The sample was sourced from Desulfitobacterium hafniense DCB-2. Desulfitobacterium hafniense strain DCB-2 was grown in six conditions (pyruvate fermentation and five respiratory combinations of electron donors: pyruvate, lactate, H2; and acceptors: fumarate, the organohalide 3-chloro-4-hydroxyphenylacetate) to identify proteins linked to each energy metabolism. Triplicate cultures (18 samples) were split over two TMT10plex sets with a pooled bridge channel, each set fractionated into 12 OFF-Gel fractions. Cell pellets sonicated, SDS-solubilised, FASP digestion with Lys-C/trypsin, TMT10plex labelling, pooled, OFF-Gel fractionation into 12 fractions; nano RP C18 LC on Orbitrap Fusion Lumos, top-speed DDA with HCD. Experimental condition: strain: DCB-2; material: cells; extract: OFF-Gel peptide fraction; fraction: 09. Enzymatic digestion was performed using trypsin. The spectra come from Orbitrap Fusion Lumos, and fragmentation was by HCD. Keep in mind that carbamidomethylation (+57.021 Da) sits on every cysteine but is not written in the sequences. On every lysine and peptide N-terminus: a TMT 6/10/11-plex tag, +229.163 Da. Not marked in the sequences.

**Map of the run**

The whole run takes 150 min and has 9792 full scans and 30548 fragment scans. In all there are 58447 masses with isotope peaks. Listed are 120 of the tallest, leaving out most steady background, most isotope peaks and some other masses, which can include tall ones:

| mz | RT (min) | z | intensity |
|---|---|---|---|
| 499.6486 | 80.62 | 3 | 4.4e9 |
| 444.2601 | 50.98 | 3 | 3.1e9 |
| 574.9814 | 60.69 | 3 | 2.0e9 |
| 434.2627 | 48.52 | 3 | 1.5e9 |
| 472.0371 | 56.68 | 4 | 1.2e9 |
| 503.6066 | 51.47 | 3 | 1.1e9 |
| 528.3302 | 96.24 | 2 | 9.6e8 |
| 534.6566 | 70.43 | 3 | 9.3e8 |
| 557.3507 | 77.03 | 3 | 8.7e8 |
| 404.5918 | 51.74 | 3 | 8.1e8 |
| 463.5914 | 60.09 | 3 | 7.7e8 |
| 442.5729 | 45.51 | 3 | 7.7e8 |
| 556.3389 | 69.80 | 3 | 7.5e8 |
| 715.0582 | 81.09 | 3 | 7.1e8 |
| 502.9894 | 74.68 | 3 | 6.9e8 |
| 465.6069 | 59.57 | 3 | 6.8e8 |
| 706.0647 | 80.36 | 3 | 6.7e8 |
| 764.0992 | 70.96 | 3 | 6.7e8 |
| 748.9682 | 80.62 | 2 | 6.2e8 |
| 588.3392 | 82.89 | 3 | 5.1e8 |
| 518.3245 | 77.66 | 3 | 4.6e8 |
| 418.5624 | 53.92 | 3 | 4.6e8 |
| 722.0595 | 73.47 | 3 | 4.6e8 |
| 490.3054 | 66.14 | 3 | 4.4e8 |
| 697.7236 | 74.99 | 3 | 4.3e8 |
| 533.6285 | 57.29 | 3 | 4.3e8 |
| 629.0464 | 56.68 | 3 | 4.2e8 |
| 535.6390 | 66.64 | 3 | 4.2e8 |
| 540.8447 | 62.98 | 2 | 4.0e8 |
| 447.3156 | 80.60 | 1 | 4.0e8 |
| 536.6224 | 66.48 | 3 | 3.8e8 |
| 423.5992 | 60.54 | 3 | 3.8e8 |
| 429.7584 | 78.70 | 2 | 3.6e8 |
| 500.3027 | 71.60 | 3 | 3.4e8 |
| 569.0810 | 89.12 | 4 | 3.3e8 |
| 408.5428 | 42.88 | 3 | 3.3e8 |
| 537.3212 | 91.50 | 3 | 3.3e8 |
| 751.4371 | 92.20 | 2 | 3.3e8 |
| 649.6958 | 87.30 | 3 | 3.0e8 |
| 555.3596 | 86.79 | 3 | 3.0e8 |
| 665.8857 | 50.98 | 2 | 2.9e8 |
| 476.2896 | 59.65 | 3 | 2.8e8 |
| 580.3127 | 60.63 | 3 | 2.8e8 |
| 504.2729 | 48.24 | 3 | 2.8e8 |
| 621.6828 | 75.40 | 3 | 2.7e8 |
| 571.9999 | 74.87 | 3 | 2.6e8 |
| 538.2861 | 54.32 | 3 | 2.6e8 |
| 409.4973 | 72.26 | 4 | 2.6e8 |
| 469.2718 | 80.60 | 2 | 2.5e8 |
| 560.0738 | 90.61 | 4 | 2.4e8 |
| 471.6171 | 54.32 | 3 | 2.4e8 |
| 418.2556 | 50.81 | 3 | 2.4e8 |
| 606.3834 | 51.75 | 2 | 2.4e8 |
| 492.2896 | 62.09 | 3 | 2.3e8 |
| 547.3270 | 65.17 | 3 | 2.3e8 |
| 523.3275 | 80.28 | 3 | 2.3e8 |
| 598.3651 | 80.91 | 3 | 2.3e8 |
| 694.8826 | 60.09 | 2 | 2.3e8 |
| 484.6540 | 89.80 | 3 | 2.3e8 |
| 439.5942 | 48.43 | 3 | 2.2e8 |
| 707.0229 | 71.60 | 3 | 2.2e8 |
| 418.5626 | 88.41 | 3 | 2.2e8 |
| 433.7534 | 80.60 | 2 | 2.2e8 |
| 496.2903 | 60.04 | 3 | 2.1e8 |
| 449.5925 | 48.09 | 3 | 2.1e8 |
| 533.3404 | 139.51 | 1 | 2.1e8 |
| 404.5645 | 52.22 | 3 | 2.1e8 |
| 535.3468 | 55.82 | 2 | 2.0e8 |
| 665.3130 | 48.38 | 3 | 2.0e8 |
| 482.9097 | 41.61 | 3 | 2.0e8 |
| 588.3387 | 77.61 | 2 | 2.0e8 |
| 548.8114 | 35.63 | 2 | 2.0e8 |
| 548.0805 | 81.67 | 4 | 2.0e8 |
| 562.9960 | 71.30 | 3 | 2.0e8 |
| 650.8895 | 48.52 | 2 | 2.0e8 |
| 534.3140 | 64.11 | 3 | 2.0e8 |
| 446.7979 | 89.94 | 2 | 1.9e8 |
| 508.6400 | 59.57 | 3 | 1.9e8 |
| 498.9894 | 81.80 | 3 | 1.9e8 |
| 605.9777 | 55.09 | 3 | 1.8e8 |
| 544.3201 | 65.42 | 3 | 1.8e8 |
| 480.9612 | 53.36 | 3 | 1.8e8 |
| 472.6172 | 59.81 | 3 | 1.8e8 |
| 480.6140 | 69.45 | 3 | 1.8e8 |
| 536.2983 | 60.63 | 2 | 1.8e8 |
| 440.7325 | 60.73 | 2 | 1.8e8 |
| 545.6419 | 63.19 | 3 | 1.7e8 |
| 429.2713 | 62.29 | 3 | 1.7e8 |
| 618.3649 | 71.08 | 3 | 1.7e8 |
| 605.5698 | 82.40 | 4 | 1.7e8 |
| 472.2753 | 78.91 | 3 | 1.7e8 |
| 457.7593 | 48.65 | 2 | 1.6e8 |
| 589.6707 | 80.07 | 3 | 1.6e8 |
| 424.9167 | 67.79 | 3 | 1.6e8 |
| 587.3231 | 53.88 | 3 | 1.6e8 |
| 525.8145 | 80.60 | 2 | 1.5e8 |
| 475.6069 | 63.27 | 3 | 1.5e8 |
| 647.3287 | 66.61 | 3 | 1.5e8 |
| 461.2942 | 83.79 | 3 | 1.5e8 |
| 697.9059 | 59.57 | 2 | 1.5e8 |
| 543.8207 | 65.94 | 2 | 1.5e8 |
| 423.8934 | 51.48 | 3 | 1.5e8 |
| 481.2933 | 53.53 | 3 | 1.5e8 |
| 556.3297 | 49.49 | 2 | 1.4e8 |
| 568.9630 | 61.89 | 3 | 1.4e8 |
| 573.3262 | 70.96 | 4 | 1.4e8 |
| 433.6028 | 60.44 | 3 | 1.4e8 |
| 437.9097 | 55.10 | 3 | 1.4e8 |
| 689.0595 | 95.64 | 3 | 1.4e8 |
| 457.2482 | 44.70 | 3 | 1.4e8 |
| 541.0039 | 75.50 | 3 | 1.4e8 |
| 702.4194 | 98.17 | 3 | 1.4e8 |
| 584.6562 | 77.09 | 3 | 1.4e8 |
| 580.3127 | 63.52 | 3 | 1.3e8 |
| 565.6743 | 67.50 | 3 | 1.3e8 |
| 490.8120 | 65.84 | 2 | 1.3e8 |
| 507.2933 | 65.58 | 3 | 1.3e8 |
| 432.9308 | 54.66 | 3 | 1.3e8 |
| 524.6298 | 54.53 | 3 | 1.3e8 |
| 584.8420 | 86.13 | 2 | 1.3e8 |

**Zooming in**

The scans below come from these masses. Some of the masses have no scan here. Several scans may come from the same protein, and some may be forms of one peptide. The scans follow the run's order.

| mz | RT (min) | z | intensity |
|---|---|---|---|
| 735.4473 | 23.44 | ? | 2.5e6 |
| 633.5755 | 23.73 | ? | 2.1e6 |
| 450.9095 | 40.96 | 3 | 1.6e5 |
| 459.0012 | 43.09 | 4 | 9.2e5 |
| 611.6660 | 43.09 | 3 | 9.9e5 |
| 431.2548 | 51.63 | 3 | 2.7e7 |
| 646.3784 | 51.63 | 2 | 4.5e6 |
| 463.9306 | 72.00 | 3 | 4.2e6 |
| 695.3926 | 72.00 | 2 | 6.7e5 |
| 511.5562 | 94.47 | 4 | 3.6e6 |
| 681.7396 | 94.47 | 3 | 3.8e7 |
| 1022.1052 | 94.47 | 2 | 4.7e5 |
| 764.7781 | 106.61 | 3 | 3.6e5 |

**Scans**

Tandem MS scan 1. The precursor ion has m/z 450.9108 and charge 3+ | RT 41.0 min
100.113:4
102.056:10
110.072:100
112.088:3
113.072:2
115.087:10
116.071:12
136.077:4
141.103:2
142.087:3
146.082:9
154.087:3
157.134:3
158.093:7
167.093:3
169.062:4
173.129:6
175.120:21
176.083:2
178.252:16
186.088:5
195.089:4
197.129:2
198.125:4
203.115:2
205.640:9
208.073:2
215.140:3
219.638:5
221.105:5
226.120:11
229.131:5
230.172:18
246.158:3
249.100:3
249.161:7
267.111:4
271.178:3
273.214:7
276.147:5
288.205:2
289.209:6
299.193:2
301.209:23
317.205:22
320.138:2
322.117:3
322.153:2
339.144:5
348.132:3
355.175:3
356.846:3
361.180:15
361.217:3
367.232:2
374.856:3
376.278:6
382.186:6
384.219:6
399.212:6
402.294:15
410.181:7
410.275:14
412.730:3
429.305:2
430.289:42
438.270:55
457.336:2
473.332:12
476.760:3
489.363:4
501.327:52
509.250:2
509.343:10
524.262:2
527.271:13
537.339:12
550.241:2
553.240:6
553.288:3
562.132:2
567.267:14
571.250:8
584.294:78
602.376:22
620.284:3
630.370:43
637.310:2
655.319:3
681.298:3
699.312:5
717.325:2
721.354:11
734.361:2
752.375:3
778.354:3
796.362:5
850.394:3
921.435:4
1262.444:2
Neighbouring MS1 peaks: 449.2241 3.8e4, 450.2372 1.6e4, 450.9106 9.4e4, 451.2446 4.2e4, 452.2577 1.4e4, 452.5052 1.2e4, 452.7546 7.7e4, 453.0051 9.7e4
Labelled peaks: imm(E) 102.056, imm(H) 110.072, imm(R-NH3) 112.088, y(1)-NH3 158.093, int. HG-CO 167.093, y(1) 175.120, int. GQ 186.088, int. HG 195.089, y(2)-NH3 229.131, whole tag 230.172, y(2) 246.158, int. EH-H2O 249.100, int. EH 267.111, a(1) 289.209, b(1) 317.205, int. GQH(+15.99) 339.144, y(6)^2+ 361.180, y(3)-NH3 382.186, b(5)^2+ 384.219, y(3) 399.212, a(2) 402.294, int. GQH(+15.99)A 410.181, b(6)^2+ 412.730, b(2) 430.289, a(3) 473.332, b(7)^2+ 476.760, b(3) 501.327, y(9)-NH3^2+ 509.250, y(4) 527.271, b(8)^2+ 553.288, y(5)-NH3 567.267, y(5) 584.294, a(4) 602.376, b(4) 630.370, y(6) 721.354, y(7) 850.394, y(8) 921.435
Suggested sequence: SLAEHGQH(+15.99)AR (strong, 90%)
From: 4Fe-4S ferredoxin iron-sulfur binding domain protein (Dhaf_2122, B8FS20)

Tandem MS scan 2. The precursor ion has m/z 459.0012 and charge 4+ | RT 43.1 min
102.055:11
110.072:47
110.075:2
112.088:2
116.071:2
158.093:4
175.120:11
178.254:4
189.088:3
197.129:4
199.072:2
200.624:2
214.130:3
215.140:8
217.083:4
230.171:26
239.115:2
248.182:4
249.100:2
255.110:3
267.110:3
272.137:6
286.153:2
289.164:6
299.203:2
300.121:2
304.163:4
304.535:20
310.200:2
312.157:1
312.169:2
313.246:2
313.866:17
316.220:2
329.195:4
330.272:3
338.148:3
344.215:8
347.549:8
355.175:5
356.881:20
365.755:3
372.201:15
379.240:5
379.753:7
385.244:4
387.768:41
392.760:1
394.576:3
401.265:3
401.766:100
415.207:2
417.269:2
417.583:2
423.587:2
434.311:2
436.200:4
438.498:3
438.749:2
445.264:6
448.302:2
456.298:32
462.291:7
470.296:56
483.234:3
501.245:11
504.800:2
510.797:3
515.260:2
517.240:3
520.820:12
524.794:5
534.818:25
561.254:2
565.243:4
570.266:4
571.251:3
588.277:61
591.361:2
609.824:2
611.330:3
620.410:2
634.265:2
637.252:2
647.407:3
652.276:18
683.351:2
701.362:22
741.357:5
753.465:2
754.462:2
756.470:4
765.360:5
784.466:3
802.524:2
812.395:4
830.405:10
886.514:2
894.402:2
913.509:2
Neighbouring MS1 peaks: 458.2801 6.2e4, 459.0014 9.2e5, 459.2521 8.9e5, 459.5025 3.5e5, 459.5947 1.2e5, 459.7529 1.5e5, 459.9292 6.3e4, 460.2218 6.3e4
Labelled peaks: imm(E) 102.055, imm(H) 110.072, imm(R-NH3) 112.088, y(1)-NH3 158.093, y(1) 175.120, int. SE-CO 189.088, int. SE-H2O 199.072, int. SE 217.083, whole tag 230.171, int. HE-CO 239.115, int. HE-H2O 249.100, int. HE 267.110, y(2)-NH3 272.137, y(2) 289.164, b(4)^3+ 313.866, a(1) 316.220, b(1) 344.215, b(5)^3+ 356.881, y(3)-CH4SO 372.201, b(3)-H2O^2+ 392.760, b(6)^3+ 394.576, b(3)^2+ 401.766, a(2) 417.269, b(7)^3+ 423.587, y(3) 436.200, b(2) 445.264, b(4)^2+ 470.296, y(4)-CH4SO 501.245, b(5)^2+ 534.818, y(4) 565.243, y(5)-CH4SO 588.277, b(6)^2+ 591.361, y(5)-H2O 634.265, y(5) 652.276, y(6)-CH4SO 701.362, y(6) 765.360, b(3) 802.524, y(7)-CH4SO 830.405, y(7) 894.402
Suggested sequence: NTKHEISEM(+15.99)NR (very strong, 99%)
From: Keratin, type II cytoskeletal 5 (KRT5, P13647, Homo sapiens) (or a close relative), a common contaminant

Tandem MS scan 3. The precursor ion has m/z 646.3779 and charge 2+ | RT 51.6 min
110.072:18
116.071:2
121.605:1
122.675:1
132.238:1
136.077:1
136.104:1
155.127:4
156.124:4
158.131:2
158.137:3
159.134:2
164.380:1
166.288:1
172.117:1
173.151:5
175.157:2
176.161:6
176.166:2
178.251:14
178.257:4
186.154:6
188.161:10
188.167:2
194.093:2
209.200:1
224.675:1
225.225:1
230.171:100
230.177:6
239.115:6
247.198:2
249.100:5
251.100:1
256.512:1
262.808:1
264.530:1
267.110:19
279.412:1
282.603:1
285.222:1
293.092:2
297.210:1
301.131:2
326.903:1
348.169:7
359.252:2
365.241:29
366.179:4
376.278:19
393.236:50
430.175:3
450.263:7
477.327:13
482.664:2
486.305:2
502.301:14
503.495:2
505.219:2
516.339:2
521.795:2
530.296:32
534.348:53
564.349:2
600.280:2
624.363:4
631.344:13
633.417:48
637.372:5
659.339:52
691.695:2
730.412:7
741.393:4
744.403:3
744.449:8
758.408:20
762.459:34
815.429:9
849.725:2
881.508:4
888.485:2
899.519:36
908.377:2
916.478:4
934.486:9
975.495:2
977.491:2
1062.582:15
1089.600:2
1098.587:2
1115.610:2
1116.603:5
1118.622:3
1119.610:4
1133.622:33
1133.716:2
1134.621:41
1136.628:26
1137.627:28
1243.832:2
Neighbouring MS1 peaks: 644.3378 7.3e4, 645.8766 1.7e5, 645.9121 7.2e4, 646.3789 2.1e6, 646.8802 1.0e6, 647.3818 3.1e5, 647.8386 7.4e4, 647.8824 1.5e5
Labelled peaks: imm(H) 110.072, imm(Y) 136.077, whole tag 230.171, int. HE-CO 239.115, int. HE-H2O 249.100, int. HE 267.110, int. HEV-H2O 348.169, y(1)-NH3 359.252, a(1) 365.241, int. HEV 366.179, y(1) 376.278, b(1) 393.236, y(6)^2+ 450.263, y(2) 477.327, a(2) 502.301, y(3)-H2O 516.339, b(2) 530.296, y(3) 534.348, a(3) 631.344, y(4) 633.417, precursor-H2O^2+ 637.372, b(3) 659.339, a(4) 730.412, y(5)-H2O 744.449, b(4) 758.408, y(5) 762.459, b(5) 815.429, y(6)-H2O 881.508, a(6) 888.485, y(6) 899.519, b(6) 916.478
Suggested sequence: YHEVGTK (very strong, 99%)
From: GCN5-related N-acetyltransferase (Dhaf_3022, B8FZY4)

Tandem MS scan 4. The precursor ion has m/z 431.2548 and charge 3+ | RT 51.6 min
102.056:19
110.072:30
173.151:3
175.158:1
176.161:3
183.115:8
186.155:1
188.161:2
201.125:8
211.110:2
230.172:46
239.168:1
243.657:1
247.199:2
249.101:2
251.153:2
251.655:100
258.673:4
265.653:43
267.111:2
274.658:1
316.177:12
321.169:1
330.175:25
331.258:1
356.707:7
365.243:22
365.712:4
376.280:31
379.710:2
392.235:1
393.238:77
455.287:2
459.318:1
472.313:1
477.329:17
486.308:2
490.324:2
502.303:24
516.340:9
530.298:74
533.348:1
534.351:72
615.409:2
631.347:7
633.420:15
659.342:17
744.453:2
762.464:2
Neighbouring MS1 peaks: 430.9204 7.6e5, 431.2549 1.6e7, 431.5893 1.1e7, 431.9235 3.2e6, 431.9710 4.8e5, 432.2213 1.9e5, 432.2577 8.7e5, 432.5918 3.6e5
Same neutral mass as scan 3, in a different charge state and at about the same time. The peaks in common include scan 3's b(1), b(2), b(3), y(1), y(2), y(3), y(4) and y(5).
Labelled peaks: imm(E) 102.056, imm(H) 110.072, whole tag 230.172, y(2)^2+ 239.168, int. HE-H2O 249.101, y(3)-H2O^2+ 258.673, b(2)^2+ 265.653, int. HE 267.111, b(3)-H2O^2+ 321.169, b(3)^2+ 330.175, a(1) 365.243, y(1) 376.280, b(4)^2+ 379.710, b(1) 393.238, y(2)-H2O 459.318, y(2) 477.329, a(2) 502.303, y(3)-H2O 516.340, b(2) 530.298, y(3) 534.351, y(4)-H2O 615.409, a(3) 631.347, y(4) 633.420, b(3) 659.342, y(5)-H2O 744.453, y(5) 762.464
Suggested sequence: YHEVGTK (very strong, 99%)
From: GCN5-related N-acetyltransferase (Dhaf_3022, B8FZY4)

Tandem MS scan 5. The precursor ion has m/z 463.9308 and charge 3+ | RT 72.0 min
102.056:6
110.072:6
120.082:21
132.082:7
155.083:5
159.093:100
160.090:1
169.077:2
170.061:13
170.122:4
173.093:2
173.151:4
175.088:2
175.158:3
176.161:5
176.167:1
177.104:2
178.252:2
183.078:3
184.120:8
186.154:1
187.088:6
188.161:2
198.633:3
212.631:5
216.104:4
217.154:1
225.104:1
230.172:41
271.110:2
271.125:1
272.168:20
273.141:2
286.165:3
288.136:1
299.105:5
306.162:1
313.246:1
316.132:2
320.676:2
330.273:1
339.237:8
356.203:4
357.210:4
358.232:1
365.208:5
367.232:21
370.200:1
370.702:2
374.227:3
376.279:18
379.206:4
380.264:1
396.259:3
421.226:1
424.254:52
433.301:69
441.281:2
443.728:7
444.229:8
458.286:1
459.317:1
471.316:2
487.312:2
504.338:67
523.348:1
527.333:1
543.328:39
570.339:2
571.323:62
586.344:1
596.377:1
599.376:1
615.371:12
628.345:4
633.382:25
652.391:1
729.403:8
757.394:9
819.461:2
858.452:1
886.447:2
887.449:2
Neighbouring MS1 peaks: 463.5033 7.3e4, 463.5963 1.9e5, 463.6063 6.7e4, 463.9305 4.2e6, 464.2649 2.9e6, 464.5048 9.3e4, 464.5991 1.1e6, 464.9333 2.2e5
Labelled peaks: imm(E) 102.056, imm(H) 110.072, imm(F) 120.082, imm(W) 159.093, b(1)^2+ 184.120, b(2)^2+ 212.631, y(2)^2+ 217.154, whole tag 230.172, b(3)^2+ 286.165, int. WE-CO 288.136, int. WE 316.132, a(1) 339.237, b(1) 367.232, b(4)-H2O^2+ 370.200, y(1) 376.279, b(4)^2+ 379.206, a(2) 396.259, b(2) 424.254, y(2) 433.301, b(5)^2+ 443.728, b(5)^2+ 13C 444.229, y(3)-NH3 487.312, y(3) 504.338, a(3) 543.328, b(3) 571.323, y(4)-H2O 615.371, y(4) 633.382, y(5) 819.461, a(5) 858.452, b(5) 886.447
Suggested sequence: HGFWEAGK (very strong, 99%)
From: GCN5-related N-acetyltransferase (Dhaf_3022, B8FZY4)

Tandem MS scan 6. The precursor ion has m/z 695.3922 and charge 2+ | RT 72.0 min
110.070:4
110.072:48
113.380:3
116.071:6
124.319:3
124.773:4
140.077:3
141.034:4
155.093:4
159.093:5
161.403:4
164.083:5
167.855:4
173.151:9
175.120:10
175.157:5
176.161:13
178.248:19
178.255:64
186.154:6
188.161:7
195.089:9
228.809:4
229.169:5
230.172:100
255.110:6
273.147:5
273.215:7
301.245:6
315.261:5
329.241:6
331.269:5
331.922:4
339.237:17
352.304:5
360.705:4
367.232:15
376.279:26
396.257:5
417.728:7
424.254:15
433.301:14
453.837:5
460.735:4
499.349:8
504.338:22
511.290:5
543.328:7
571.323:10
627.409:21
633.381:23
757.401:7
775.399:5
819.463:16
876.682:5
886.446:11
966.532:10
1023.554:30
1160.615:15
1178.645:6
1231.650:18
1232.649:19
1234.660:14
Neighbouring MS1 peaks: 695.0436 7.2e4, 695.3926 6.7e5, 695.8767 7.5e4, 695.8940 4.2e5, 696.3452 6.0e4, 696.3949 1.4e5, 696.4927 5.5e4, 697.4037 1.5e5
Same neutral mass as scan 5, in a different charge state and at about the same time. Recurring here: scan 5's b(2), b(3), b(5), y(1), y(2), y(3), y(4) and y(5).
Labelled peaks: imm(H) 110.072, imm(W) 159.093, whole tag 230.172, a(1) 339.237, b(1) 367.232, y(1) 376.279, a(2) 396.257, b(2) 424.254, y(2) 433.301, y(3) 504.338, a(3) 543.328, b(3) 571.323, y(4) 633.381, b(4) 757.401, y(5) 819.463, b(5) 886.446, y(6) 966.532, y(7) 1023.554
Suggested sequence: HGFWEAGK (very strong, 99%)
From: GCN5-related N-acetyltransferase (Dhaf_3022, B8FZY4)

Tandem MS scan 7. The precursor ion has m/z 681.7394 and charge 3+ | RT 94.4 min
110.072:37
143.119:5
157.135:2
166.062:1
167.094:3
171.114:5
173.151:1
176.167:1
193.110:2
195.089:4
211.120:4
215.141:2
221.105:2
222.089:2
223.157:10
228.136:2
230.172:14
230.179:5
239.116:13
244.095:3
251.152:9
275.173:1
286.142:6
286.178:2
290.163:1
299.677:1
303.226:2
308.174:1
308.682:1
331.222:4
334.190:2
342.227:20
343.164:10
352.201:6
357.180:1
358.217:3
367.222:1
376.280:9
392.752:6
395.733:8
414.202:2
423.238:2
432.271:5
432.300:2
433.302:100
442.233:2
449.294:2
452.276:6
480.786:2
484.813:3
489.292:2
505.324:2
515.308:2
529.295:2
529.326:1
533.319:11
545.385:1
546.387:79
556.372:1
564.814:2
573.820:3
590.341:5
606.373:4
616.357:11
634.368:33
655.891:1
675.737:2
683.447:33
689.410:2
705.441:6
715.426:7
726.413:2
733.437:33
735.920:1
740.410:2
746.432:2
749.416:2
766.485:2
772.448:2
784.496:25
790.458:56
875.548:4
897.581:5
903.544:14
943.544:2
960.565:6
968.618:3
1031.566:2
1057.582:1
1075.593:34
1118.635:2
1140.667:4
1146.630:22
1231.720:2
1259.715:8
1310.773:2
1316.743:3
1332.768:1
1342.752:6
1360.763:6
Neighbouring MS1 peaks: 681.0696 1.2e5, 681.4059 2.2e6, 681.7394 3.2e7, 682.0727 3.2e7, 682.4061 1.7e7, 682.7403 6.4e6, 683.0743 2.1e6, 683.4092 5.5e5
Labelled peaks: imm(H) 110.072, int. GL-CO 143.119, int. GL 171.114, int. TH-CO 211.120, int. LT 215.141, int. TH-H2O 221.105, int. HL-CO 223.157, int. GLG 228.136, whole tag 230.172, int. TH 239.116, int. GDA 244.095, int. HL 251.152, int. LGD 286.142, int. ALT 286.178, a(1) 303.226, int. HLG 308.174, b(1) 331.222, int. LTH-H2O 334.190, y(4)^2+ 342.227, int. GLGD 343.164, int. LTH 352.201, int. LGDA 357.180, y(1) 376.280, y(5)^2+ 392.752, int. ALTH 423.238, b(2) 432.271, y(2) 433.302, y(6)^2+ 449.294, y(7)^2+ 484.813, a(3) 505.324, b(3)-H2O 515.308, b(3) 533.319, y(3) 546.387, a(4) 606.373, b(4)-H2O 616.357, b(4) 634.368, y(11)^2+ 655.891, precursor-H2O^3+ 675.737, y(4) 683.447, a(5) 705.441, b(5)-H2O 715.426, b(5) 733.437, b(13)-H2O^2+ 740.410, b(13)^2+ 749.416, y(5)-H2O 766.485, b(6)-H2O 772.448, y(5) 784.496, b(6) 790.458, a(7) 875.548, y(6) 897.581, b(7) 903.544, b(8) 960.565, y(7) 968.618, b(9)-H2O 1057.582, b(9) 1075.593, a(10) 1118.635, y(9) 1140.667, b(10) 1146.630, a(11) 1231.720, b(11) 1259.715, y(11) 1310.773, a(12) 1332.768, b(12)-H2O 1342.752, b(12) 1360.763
Suggested sequence: TTTTVGLGDALTHLGK (very strong, 99%)
From: Formate--tetrahydrofolate ligase 2 (fhs2, Q24ZZ8)

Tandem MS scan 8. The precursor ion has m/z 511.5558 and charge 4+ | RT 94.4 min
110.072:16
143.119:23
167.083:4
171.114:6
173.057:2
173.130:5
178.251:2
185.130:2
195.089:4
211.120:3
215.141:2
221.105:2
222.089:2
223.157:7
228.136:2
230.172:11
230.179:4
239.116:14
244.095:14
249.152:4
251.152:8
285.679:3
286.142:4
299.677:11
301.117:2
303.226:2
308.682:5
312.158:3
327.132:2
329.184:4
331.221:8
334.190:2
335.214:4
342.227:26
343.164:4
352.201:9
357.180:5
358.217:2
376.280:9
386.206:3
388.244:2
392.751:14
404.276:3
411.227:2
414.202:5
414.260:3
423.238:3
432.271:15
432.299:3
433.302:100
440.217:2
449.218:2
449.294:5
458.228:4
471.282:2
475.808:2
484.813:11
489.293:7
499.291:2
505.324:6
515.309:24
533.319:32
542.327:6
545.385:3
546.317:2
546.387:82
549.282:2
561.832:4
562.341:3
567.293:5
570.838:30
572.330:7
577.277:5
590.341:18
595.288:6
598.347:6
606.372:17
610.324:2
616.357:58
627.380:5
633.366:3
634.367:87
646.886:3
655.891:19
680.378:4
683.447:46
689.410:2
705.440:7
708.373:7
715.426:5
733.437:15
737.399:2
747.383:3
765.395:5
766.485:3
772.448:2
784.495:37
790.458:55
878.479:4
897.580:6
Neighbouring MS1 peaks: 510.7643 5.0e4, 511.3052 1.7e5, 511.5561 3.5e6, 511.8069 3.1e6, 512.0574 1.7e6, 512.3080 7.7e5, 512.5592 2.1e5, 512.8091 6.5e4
Same neutral mass as scan 7, at another charge and at about the same time. Recurring here: that scan's y(4), y(4)^2+, y(5), y(5)^2+, y(6), y(6)^2+, y(7)^2+ and y(11)^2+.
Labelled peaks: imm(H) 110.072, int. GL-CO 143.119, int. GL 171.114, int. GD 173.057, int. AL 185.130, int. TH-CO 211.120, int. LT 215.141, int. TH-H2O 221.105, int. HL-CO 223.157, int. GLG 228.136, whole tag 230.172, int. TH 239.116, int. GDA 244.095, int. HL 251.152, int. LGD 286.142, a(1) 303.226, b(1) 331.221, int. LTH-H2O 334.190, y(4)^2+ 342.227, int. GLGD 343.164, int. LTH 352.201, int. LGDA 357.180, y(1) 376.280, y(5)^2+ 392.751, a(2) 404.276, b(2)-H2O 414.260, int. ALTH 423.238, b(2) 432.271, y(2) 433.302, y(6)^2+ 449.294, y(7)-H2O^2+ 475.808, y(7)^2+ 484.813, a(3) 505.324, b(3)-H2O 515.309, b(3) 533.319, y(8)^2+ 542.327, y(3) 546.387, y(9)-H2O^2+ 561.832, y(9)^2+ 570.838, a(4) 606.372, b(4)-H2O 616.357, y(10)^2+ 627.380, b(4) 634.367, y(11)-H2O^2+ 646.886, y(11)^2+ 655.891, y(4) 683.447, a(5) 705.440, b(5)-H2O 715.426, b(5) 733.437, y(5)-H2O 766.485, b(6)-H2O 772.448, y(5) 784.495, b(6) 790.458, y(6) 897.580
Suggested sequence: TTTTVGLGDALTHLGK (very strong, 99%)
From: Formate--tetrahydrofolate ligase 2 (fhs2, Q24ZZ8)

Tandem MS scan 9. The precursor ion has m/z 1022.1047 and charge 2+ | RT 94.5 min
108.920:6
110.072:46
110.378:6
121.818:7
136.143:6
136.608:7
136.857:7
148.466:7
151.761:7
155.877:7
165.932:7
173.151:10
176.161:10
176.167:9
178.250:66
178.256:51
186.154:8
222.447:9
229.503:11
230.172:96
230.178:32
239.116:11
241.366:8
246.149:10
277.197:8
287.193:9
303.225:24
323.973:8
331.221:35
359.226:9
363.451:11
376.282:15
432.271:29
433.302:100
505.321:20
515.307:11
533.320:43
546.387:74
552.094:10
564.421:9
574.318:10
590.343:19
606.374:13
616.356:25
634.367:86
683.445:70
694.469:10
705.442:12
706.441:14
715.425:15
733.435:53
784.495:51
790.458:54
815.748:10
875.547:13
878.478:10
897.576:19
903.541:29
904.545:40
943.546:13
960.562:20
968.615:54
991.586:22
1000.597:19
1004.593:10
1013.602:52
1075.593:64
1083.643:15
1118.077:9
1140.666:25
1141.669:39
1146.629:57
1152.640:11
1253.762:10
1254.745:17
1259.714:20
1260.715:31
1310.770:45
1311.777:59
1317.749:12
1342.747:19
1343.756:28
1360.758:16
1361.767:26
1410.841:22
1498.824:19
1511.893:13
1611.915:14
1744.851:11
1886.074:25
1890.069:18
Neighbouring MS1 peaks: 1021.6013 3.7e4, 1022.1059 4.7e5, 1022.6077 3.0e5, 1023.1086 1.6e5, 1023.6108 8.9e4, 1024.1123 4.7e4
Same neutral mass as scan 8, at another charge and at about the same time. Recurring here: that scan's b(5), b(6), y(1), y(2), y(3), y(4), y(5) and y(6).
Labelled peaks: imm(H) 110.072, whole tag 230.172, int. TH 239.116, a(1) 303.225, b(1) 331.221, y(1) 376.282, b(2) 432.271, y(2) 433.302, a(3) 505.321, b(3)-H2O 515.307, b(3) 533.320, y(3) 546.387, a(4) 606.374, b(4)-H2O 616.356, b(4) 634.367, y(4) 683.445, a(5) 705.442, b(5)-H2O 715.425, b(5) 733.435, y(5) 784.495, b(6) 790.458, a(7) 875.547, y(6) 897.576, b(7) 903.541, b(8) 960.562, y(7) 968.615, precursor-NH3^2+ 1013.602, b(9) 1075.593, y(8) 1083.643, y(9) 1140.666, b(10) 1146.629, y(10) 1253.762, b(11) 1259.714, y(11) 1310.770, y(11) 13C 1311.777, b(12)-H2O 1342.747, b(12)-H2O 13C 1343.756, b(12) 1360.758, b(12) 13C 1361.767
Suggested sequence: TTTTVGLGDALTHLGK (very strong, 99%)
From: Formate--tetrahydrofolate ligase 2 (fhs2, Q24ZZ8)

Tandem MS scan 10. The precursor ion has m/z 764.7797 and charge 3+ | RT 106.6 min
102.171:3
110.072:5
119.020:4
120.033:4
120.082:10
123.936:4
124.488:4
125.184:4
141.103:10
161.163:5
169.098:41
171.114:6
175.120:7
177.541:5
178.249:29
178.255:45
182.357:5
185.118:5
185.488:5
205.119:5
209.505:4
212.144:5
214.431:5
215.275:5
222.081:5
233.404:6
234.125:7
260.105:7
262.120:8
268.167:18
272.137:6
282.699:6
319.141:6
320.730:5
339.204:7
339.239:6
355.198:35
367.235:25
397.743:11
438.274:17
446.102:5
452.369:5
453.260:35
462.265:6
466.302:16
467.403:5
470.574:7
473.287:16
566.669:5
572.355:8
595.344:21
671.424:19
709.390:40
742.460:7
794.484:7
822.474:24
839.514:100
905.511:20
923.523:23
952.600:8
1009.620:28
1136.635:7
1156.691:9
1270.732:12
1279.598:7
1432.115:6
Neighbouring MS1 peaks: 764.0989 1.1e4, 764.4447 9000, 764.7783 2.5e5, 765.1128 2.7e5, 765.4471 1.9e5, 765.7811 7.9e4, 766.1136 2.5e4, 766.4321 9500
Labelled peaks: imm(H) 110.072, imm(F) 120.082, int. PA-CO 141.103, int. PA 169.098, int. GL 171.114, y(1) 175.120, int. NF-CO 234.125, int. NF 262.120, int. GLP 268.167, y(2)-NH3 272.137, int. NFG 319.141, int. GLPA 339.204, a(1) 339.239, b(4)^2+ 355.198, b(1) 367.235, int. PAVVA 438.274, b(6)-H2O^2+ 453.260, b(6)^2+ 462.265, b(2) 466.302, y(4) 473.287, y(16)^3+ 566.669, y(5) 572.355, b(3) 595.344, y(6) 671.424, b(4) 709.390, y(7) 742.460, b(5) 822.474, y(8) 839.514, b(6)-H2O 905.511, b(6) 923.523, y(9) 952.600, y(10) 1009.620, b(8) 1136.635, y(11) 1156.691, y(12) 1270.732
Suggested sequence: HVENITVNFGLPAVVAINR (very strong, 99%)
From: Formate--tetrahydrofolate ligase 2 (fhs2, Q24ZZ8)

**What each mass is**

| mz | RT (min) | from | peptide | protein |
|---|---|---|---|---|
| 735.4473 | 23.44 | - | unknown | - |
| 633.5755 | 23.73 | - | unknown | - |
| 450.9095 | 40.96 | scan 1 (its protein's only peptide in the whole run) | SLAEHGQH(+15.99)AR | 4Fe-4S ferredoxin iron-sulfur binding domain protein (B8FS20) (rests on one peptide) |
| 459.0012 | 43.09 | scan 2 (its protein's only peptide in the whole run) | NTKHEISEM(+15.99)NR | KRT5 of Homo sapiens (or a close relative), a contaminant (rests on one peptide) |
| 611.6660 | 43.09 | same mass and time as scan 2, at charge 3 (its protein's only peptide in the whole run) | NTKHEISEM(+15.99)NR | KRT5 of Homo sapiens (or a close relative), a contaminant (rests on one peptide) |
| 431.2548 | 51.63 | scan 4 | YHEVGTK | GCN5-related N-acetyltransferase (B8FZY4) |
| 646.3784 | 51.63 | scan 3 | YHEVGTK | GCN5-related N-acetyltransferase (B8FZY4) |
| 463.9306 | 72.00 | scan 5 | HGFWEAGK | GCN5-related N-acetyltransferase (B8FZY4) |
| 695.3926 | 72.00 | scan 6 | HGFWEAGK | GCN5-related N-acetyltransferase (B8FZY4) |
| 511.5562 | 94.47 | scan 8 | TTTTVGLGDALTHLGK | fhs2 |
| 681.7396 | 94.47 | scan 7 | TTTTVGLGDALTHLGK | fhs2 |
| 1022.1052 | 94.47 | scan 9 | TTTTVGLGDALTHLGK | fhs2 |
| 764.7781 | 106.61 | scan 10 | HVENITVNFGLPAVVAINR | fhs2 |

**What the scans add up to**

- Scans 3, 4, 5 and 6: 2 peptides of GCN5-related N-acetyltransferase (Dhaf_3022, B8FZY4). These scans cover residues 138-152 of its 166 residues.
- Scans 7, 8, 9 and 10: 2 peptides of Formate--tetrahydrofolate ligase 2 (fhs2, Q24ZZ8). These scans cover residues 74-89 and 365-383 of its 558 residues.